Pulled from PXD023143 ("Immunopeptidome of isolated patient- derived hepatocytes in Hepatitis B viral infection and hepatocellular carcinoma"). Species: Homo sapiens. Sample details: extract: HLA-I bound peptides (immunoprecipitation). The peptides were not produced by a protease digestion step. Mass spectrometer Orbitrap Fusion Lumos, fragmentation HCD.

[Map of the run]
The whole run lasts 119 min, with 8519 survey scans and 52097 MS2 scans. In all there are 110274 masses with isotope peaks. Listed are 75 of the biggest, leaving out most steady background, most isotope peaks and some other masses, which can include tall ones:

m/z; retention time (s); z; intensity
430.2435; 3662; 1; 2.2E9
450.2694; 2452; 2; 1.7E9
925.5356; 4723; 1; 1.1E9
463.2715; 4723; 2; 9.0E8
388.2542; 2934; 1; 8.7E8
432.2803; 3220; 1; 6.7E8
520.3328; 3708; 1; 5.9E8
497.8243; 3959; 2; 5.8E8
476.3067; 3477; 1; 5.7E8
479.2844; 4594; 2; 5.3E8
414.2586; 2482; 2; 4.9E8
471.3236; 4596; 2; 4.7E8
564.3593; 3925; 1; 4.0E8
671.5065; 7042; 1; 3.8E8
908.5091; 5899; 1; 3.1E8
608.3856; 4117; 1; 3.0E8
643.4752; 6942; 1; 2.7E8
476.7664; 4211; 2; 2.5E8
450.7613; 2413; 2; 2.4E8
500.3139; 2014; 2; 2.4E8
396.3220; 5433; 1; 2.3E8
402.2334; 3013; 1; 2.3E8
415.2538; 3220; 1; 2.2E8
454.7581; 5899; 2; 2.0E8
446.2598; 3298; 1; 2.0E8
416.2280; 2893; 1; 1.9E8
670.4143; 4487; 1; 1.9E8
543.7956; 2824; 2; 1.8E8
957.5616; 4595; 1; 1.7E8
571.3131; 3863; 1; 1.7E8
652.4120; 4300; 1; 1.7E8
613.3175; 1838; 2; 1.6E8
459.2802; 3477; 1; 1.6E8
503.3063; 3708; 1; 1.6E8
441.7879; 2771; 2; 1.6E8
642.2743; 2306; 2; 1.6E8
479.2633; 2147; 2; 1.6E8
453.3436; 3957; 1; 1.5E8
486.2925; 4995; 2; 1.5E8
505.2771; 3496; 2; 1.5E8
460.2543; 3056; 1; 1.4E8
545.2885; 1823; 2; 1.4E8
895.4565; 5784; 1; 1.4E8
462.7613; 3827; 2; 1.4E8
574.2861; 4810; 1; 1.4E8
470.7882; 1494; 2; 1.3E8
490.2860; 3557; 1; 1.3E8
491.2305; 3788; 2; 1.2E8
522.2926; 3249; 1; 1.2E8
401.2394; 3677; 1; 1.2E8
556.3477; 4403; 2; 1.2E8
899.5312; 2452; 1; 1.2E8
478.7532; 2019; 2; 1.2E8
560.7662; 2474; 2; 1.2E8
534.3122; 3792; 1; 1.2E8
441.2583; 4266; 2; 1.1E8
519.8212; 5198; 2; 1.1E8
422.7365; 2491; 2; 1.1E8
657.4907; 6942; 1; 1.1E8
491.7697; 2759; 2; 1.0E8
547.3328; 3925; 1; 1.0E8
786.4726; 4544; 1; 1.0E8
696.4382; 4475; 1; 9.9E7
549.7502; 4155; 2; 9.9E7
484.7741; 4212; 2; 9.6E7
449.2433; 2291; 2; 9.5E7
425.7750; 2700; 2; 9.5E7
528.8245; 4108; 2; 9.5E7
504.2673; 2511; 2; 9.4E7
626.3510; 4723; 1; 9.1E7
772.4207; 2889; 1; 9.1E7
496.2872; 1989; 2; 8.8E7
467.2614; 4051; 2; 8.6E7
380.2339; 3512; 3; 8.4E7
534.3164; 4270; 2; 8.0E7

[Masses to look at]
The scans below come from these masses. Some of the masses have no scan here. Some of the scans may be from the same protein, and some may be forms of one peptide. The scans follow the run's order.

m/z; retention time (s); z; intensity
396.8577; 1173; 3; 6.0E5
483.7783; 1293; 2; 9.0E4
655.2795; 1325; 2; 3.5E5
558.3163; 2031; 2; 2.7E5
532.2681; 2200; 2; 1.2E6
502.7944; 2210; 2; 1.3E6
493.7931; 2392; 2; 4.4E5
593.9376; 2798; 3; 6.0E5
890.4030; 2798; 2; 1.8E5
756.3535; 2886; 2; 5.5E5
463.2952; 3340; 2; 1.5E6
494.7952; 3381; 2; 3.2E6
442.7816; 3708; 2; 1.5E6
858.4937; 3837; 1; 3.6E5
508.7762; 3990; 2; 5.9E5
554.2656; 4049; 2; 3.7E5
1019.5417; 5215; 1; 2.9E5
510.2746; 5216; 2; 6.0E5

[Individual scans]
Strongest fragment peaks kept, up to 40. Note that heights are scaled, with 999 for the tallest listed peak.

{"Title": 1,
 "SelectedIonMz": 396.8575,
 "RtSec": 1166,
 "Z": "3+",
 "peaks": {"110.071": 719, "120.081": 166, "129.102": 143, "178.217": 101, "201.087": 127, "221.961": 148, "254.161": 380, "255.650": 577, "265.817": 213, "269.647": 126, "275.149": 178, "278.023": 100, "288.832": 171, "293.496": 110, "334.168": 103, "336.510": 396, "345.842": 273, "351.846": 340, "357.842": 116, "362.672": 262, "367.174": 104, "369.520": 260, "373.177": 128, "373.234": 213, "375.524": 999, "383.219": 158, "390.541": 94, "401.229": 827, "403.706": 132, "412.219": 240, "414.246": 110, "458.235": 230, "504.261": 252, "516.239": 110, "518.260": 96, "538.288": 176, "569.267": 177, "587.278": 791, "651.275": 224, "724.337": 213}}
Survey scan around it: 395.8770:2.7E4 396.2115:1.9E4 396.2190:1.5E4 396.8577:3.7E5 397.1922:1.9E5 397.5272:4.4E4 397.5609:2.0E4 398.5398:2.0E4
Proposed sequence: RPFHERM[Oxidation]EA, probability 0.99
From: Dedicator of cytokinesis protein 1 (DOCK1, Q14185)
Peak labels:
110.071	H immonium
120.081	F immonium
201.087	y2-18
254.161	b2
269.647	b4^2
334.168	b5^2
373.234	a3
375.524	p-64^3
383.219	b3-18
401.229	b3
403.706	b6-17^2
412.219	b6^2
458.235	y4-64
538.288	b4
587.278	y5-64
651.275	y5
724.337	y6-64

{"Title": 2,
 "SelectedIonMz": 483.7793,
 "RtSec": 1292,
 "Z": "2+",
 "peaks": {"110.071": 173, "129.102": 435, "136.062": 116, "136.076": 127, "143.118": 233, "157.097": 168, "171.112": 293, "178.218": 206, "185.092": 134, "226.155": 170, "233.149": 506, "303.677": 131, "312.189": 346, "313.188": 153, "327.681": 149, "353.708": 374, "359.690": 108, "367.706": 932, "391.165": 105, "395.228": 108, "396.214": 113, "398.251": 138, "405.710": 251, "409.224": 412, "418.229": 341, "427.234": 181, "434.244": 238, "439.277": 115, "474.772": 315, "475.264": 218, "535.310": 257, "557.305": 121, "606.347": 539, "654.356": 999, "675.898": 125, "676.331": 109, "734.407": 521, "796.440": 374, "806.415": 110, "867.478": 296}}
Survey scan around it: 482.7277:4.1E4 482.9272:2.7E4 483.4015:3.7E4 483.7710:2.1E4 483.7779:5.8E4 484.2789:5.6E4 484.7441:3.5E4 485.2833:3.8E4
Proposed sequence: VAARHAQTI, probability 0.99
From: Protein deacetylase HDAC6 (HDAC6, Q9UBN7)
Peak labels:
110.071	H immonium
143.118	a2
171.112	b2
233.149	y2
303.677	b6^2
367.706	b7^2
398.251	b4
409.224	b8-18^2
418.229	b8^2
434.244	y8^2
474.772	p-18^2
475.264	p-17^2
535.310	b5
606.347	b6
734.407	b7
796.440	y7
867.478	y8

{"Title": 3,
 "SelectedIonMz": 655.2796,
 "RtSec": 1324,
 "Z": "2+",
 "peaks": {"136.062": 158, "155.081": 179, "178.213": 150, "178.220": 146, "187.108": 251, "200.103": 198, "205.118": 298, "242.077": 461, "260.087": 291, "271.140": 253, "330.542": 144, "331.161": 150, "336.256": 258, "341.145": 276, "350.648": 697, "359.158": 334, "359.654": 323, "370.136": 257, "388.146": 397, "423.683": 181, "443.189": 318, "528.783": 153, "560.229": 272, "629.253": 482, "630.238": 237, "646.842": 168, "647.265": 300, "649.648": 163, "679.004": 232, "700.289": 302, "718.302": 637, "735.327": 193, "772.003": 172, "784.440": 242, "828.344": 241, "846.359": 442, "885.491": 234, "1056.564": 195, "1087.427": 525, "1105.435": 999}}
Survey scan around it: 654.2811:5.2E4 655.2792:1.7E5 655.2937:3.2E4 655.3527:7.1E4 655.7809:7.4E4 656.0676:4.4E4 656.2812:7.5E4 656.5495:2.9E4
Proposed sequence: QAASSDSAQGSDVS, probability 0.99
From: HLA class I histocompatibility antigen, A alpha chain (HLA-A, P04439)
Peak labels:
187.108	y2-18
200.103	b2
205.118	y2
242.077	internal GSD-18
260.087	internal GSD
271.140	b3
341.145	b4-17
359.158	internal GSDV
388.146	internal QGSD
560.229	b6
629.253	b7-18
630.238	b7-17
647.265	b7
700.289	b8-18
718.302	b8
828.344	b9-18
846.359	b9
1087.427	b12-18
1105.435	b12

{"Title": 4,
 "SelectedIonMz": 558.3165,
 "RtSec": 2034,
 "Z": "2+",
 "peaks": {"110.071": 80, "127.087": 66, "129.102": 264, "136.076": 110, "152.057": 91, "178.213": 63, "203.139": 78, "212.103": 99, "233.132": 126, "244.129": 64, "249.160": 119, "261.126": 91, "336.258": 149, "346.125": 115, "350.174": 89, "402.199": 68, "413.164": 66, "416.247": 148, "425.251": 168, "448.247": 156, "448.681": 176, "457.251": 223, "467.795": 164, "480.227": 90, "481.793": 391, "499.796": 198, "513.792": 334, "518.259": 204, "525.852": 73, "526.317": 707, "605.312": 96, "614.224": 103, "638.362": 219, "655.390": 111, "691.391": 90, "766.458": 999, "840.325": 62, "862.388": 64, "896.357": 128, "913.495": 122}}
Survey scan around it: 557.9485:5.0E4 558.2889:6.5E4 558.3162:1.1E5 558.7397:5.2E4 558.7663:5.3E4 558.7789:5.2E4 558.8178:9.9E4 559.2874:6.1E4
Proposed sequence: RPAALEKM[Oxidation]IA, probability 0.90
From: Ubiquitin carboxyl-terminal hydrolase 34 (USP34, Q70CQ2)
Peak labels:
203.139	y2
350.174	y3
448.247	b8-18^2
457.251	b8^2
513.792	b9^2
526.317	p-64^2
638.362	b6
766.458	b7
913.495	b8

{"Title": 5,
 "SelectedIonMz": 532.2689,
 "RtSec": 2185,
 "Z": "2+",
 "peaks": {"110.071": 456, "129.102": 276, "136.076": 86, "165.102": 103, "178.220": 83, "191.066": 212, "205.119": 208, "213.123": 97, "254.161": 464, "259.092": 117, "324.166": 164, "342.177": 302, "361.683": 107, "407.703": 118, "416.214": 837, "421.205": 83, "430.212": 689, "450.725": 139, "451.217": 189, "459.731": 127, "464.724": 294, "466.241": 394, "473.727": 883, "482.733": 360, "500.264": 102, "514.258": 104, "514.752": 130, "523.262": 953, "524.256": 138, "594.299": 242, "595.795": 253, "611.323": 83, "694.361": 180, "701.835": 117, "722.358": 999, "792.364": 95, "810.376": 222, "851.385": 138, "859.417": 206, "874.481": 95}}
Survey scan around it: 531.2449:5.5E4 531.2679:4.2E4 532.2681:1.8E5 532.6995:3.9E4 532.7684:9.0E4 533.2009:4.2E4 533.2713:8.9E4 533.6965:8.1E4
Proposed sequence: PRPDQQHSV, probability 0.99
From: Cholesteryl ester transfer protein (CETP, P11597)
Peak labels:
110.071	H immonium
205.119	y2
254.161	b2
324.166	y3-18
342.177	y3
361.683	b6^2
421.205	b7-18^2
430.212	b7^2
464.724	b8-18^2
466.241	b4
473.727	b8^2
523.262	p-18^2
594.299	b5
694.361	a6
722.358	b6
792.364	y7-18
810.376	y7
859.417	b7

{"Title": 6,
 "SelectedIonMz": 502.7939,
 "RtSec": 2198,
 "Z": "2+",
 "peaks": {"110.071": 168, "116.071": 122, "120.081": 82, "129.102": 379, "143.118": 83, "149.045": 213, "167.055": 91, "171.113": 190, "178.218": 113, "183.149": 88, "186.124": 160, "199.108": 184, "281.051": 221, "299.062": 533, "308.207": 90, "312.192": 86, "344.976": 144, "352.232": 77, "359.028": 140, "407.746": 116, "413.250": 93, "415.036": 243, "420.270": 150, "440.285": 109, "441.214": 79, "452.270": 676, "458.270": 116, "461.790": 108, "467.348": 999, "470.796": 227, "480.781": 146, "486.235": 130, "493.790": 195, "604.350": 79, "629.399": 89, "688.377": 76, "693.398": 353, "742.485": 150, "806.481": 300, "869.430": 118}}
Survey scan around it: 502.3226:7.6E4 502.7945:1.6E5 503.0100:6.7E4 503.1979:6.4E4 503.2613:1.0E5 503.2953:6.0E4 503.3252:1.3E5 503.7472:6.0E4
Proposed sequence: TPLSKLM[Oxidation]KA, probability 0.98
From: Small ubiquitin-related modifier 3 (SUMO3, P55854) (or a close relative)
Peak labels:
171.113	a2
199.108	b2
312.192	b3
420.270	y8-64^2
452.270	y8^2
458.270	b8^2
470.796	p-64^2
493.790	p-18^2
629.399	y6-64
693.398	y6
742.485	y7-64
806.481	y7

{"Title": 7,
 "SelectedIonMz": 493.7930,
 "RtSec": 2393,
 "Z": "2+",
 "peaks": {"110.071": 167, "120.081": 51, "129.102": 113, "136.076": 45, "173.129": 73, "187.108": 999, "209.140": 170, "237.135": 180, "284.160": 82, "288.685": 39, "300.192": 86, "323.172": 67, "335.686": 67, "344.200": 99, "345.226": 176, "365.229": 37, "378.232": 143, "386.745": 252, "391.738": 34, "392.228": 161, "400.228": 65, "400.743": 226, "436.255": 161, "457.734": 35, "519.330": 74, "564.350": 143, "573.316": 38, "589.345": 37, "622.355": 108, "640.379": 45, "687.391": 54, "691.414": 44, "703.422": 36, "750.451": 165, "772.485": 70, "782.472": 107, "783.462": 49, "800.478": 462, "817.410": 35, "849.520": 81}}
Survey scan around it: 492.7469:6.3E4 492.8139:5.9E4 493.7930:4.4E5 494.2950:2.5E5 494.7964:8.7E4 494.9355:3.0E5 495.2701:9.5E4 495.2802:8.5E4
Proposed sequence: HVKPPQLPA, probability 0.99
From: Epoxide hydrolase 1 (EPHX1, P07099)
Peak labels:
110.071	H immonium
187.108	y2
209.140	a2
237.135	b2
300.192	y3
323.172	internal PPQ
335.686	b6-17^2
344.200	b6^2
365.229	b3
391.738	b7-18^2
392.228	b7-17^2
400.743	b7^2
436.255	internal PPQL
622.355	y6
687.391	b6
750.451	y7
772.485	a7
782.472	b7-18
800.478	b7
849.520	y8

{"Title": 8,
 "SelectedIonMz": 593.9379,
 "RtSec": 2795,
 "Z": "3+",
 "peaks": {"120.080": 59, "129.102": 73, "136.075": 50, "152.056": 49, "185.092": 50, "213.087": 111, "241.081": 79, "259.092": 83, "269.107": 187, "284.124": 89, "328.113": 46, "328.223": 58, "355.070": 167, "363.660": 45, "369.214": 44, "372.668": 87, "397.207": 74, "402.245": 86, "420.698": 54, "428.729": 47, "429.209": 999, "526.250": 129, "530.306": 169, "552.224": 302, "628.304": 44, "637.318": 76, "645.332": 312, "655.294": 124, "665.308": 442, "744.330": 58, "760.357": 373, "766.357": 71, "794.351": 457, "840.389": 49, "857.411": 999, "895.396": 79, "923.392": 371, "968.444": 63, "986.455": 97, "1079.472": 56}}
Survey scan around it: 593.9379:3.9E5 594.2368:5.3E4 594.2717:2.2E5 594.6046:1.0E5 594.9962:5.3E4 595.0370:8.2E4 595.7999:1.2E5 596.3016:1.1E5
Proposed sequence: MHPDALEEPDDQNRI, probability 0.99
From: Low affinity immunoglobulin gamma Fc region receptor II-b (FCGR2B, P31994)
Peak labels:
185.092	internal PD-28
213.087	internal PD
241.081	internal EE-18
259.092	internal EE
269.107	b2
284.124	internal PDA
328.113	internal PDD
397.207	internal PDAL
402.245	y3
420.698	y7-17^2
429.209	y7^2
526.250	internal PDALE
530.306	y4
552.224	b5
628.304	y5-17
645.332	y5
655.294	internal PDALEE
665.308	b6
760.357	y6
766.357	a7
794.351	b7
840.389	y7-17
857.411	y7
895.396	a8
923.392	b8
968.444	y8-18
986.455	y8

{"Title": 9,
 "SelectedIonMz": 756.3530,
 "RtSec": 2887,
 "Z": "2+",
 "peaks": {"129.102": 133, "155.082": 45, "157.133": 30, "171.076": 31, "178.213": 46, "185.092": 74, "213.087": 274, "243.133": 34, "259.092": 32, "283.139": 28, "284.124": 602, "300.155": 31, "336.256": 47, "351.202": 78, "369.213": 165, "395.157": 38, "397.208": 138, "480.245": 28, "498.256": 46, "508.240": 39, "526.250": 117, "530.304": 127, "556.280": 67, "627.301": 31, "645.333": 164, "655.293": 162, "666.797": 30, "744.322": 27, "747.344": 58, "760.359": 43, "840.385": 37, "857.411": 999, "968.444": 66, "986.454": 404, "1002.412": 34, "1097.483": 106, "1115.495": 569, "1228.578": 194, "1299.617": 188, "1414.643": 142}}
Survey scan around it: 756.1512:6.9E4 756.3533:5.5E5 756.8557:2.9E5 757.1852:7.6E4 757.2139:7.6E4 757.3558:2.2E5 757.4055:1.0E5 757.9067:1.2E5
Compared with scan 8, the neutral mass is about 268.10 Da lighter. Recurring here: scan 8's y4, y5, y6, y7 and y8. Shifted by that mass: that scan's b5 to 284.124 (b3 here), b6 to 397.208 (b4 here), b7 to 526.250 (b5 here), b8 to 655.293 (b6 here).
Proposed sequence: PDALEEPDDQNRI, probability 0.99
From: Low affinity immunoglobulin gamma Fc region receptor II-b (FCGR2B, P31994)
Peak labels:
185.092	a2
213.087	b2
243.133	internal LE
259.092	internal EE
284.124	b3
300.155	internal DAL
369.213	a4
397.208	b4
498.256	a5
508.240	b5-18
526.250	b5
530.304	y4
627.301	a6
645.333	y5
655.293	b6
747.344	p-18^2
760.359	y6
840.385	y7-17
857.411	y7
968.444	y8-18
986.454	y8
1097.483	y9-18
1115.495	y9
1228.578	y10
1299.617	y11
1414.643	y12

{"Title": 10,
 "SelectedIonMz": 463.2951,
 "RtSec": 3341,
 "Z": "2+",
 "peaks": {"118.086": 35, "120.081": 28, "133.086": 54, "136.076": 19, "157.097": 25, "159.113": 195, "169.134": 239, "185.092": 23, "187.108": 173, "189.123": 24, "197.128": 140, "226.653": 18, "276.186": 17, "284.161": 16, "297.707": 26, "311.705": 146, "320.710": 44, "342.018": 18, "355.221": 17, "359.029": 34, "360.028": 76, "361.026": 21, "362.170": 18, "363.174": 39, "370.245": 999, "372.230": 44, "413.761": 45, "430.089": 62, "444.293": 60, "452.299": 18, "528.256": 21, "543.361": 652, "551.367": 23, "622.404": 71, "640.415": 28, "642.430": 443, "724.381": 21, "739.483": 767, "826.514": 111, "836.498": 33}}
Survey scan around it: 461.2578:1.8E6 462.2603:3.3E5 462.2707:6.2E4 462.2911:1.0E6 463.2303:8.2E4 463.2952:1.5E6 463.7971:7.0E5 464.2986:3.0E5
Proposed sequence: VSPVVRVAV, probability 0.99
From: Elongation factor 2 (EEF2, P13639)
Peak labels:
118.086	y1
157.097	internal SP-28
159.113	a2
169.134	internal PV-28
185.092	internal SP
187.108	b2
189.123	y2
197.128	internal PV
284.161	b3
370.245	y7^2
413.761	y8^2
444.293	y4
452.299	internal PVVR
543.361	y5
551.367	internal PVVRV
622.404	internal PVVRVA
642.430	y6
739.483	y7
826.514	y8

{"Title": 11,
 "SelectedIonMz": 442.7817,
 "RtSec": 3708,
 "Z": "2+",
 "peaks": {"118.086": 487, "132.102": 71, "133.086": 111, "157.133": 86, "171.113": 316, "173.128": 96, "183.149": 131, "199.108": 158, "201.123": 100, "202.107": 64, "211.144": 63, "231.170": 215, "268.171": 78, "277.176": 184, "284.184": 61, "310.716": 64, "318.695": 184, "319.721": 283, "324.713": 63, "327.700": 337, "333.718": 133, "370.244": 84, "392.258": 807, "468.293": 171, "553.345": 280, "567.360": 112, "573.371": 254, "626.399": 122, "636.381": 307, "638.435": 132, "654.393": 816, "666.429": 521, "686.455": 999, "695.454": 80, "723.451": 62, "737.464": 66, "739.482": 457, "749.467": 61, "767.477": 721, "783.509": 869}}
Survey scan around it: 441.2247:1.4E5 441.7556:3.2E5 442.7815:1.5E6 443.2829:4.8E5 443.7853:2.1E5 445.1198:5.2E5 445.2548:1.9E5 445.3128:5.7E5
Proposed sequence: TPLRVSLV, probability 0.99
From: ATP-dependent RNA helicase DDX51 (DDX51, Q8N8A6)
Peak labels:
118.086	y1
171.113	a2
173.128	internal SL-28
183.149	internal PL-28
199.108	b2
201.123	internal SL
211.144	internal PL
231.170	y2
284.184	b5^2
318.695	b6-18^2
327.700	b6^2
392.258	y7^2
468.293	b4
553.345	internal PLRVS
567.360	b5
573.371	y5
626.399	a6
636.381	b6-18
654.393	b6
666.429	internal PLRVSL
686.455	y6
739.482	a7
749.467	b7-18
767.477	b7
783.509	y7

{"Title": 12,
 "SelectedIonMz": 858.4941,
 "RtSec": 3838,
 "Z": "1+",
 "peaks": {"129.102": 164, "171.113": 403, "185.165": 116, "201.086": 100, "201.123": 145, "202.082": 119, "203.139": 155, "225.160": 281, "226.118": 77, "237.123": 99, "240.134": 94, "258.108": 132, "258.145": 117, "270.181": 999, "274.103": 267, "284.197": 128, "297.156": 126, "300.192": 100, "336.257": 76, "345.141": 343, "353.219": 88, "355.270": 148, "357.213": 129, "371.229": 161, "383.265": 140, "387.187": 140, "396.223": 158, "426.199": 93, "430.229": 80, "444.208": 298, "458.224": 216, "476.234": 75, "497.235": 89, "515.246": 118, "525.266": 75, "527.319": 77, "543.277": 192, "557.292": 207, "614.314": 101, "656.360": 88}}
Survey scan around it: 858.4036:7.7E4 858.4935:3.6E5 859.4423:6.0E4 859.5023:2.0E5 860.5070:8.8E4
Proposed sequence: VAVISGEAL, probability 0.90; alternatively KEEGVLAL, probability 0.05
Another sequence also explains some of the peaks.
From: Pirin (PIR, O00625)
Peak labels (best match):
171.113	b2
203.139	y2
240.134	internal ISG-18
258.108	internal GEA
258.145	internal ISG
270.181	b3
274.103	internal SGE
284.197	internal AVI
300.192	internal VIS
345.141	internal SGEA
355.270	a4
357.213	internal VISG
371.229	internal AVIS
383.265	b4
387.187	internal ISGE
458.224	y5-18
476.234	y5
527.319	b6
656.360	b7

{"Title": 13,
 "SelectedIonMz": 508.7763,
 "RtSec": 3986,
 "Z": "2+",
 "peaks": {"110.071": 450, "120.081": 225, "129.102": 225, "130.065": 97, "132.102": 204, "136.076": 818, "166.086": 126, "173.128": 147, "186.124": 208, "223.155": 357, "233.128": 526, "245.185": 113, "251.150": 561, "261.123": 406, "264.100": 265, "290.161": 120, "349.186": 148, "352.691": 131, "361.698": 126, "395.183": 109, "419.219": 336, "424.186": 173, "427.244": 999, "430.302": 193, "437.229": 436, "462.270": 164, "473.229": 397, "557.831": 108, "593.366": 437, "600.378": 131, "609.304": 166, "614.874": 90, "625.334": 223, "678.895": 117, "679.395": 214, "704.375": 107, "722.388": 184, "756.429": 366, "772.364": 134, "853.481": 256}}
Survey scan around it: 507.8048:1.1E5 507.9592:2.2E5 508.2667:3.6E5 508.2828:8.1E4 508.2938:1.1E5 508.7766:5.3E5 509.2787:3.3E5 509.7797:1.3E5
Proposed sequence: YPYYGKLL, probability 0.99
From: Sodium/potassium-transporting ATPase subunit beta-1 (ATP1B1, P05026)
Peak labels:
132.102	y1
136.076	Y immonium
186.124	internal GK
233.128	a2
245.185	y2
261.123	b2
349.186	internal YGK
424.186	b3
427.244	y7^2
430.302	y4
462.270	internal YGKL
593.366	y5
609.304	internal PYYGK
722.388	internal PYYGKL
756.429	y6
772.364	b6
853.481	y7

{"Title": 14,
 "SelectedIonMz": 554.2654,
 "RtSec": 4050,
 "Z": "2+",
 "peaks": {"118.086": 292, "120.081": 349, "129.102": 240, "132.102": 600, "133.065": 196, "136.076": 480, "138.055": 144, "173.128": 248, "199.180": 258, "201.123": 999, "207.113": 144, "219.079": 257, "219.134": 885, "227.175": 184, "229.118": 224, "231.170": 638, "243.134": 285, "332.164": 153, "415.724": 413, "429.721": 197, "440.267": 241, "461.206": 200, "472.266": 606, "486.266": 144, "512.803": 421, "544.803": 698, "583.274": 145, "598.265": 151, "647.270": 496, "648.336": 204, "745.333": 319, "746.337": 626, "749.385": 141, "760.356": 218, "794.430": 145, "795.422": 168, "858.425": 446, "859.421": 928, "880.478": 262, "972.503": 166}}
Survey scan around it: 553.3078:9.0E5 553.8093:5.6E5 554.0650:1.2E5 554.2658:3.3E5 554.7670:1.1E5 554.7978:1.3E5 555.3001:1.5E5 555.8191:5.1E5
Proposed sequence: AM[Oxidation]IEGEIESL, probability 0.98
From: Ubiquitin carboxyl-terminal hydrolase 25 (USP25, Q9UHP3)
Peak labels:
132.102	y1
201.123	y2-18
219.079	b2
219.134	y2
332.164	b3
461.206	b4
583.274	b6-64
647.270	b6
760.356	b7

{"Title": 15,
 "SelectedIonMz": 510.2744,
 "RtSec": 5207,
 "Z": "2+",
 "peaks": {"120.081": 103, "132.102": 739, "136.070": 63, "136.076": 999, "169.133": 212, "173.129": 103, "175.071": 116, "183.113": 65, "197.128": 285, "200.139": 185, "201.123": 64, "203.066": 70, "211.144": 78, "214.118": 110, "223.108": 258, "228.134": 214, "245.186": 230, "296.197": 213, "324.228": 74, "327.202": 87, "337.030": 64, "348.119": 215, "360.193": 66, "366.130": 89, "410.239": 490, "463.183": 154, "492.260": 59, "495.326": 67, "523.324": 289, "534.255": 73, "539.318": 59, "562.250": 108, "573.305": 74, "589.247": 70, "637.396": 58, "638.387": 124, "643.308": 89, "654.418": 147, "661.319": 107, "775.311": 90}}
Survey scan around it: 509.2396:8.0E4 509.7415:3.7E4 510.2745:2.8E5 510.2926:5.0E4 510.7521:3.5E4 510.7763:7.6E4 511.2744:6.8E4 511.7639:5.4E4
Proposed sequence: DSYPVVNLI, probability 0.99
From: NADPH-dependent diflavin oxidoreductase 1 (NDOR1, Q9UHB4)
Peak labels:
132.102	y1
136.076	Y immonium
169.133	internal PV-28
175.071	a2
197.128	internal PV
200.139	internal NL-28
203.066	b2
214.118	internal VN
228.134	internal NL
245.186	y2
296.197	internal PVV
327.202	internal VNL
348.119	b3-18
360.193	internal YPV
366.130	b3
410.239	internal PVVN
463.183	b4
523.324	internal PVVNL
534.255	a5
562.250	b5
637.396	y6-17
643.308	b6-18
654.418	y6
661.319	b6

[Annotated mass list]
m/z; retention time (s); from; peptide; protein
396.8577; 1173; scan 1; RPFHERM[Oxidation]EA; DOCK1
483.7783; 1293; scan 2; VAARHAQTI; HDAC6
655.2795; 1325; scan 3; QAASSDSAQGSDVS; HLA-A
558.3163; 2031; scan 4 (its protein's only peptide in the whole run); RPAALEKM[Oxidation]IA; USP34 (rests on one peptide)
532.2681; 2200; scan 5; PRPDQQHSV; CETP
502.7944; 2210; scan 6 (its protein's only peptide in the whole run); TPLSKLM[Oxidation]KA; SUMO3 (or a close relative) (rests on one peptide)
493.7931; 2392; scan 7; HVKPPQLPA; EPHX1
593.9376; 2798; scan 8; MHPDALEEPDDQNRI; FCGR2B
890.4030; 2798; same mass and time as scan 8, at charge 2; MHPDALEEPDDQNRI; FCGR2B
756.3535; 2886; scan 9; PDALEEPDDQNRI; FCGR2B
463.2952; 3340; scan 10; VSPVVRVAV; EEF2
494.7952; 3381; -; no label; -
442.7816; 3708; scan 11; TPLRVSLV; DDX51
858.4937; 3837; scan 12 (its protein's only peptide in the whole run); VAVISGEAL; PIR (rests on one peptide)
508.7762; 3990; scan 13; YPYYGKLL; ATP1B1
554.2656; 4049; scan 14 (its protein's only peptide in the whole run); AM[Oxidation]IEGEIESL; USP25 (rests on one peptide)
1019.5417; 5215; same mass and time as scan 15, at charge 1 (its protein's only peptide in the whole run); DSYPVVNLI; NDOR1 (rests on one peptide)
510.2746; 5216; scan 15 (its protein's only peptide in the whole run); DSYPVVNLI; NDOR1 (rests on one peptide)

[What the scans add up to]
- Scans 8 and 9: 2 peptides of Low affinity immunoglobulin gamma Fc region receptor II-b (FCGR2B, P31994). These scans cover residues 296-310 of its 310 residues.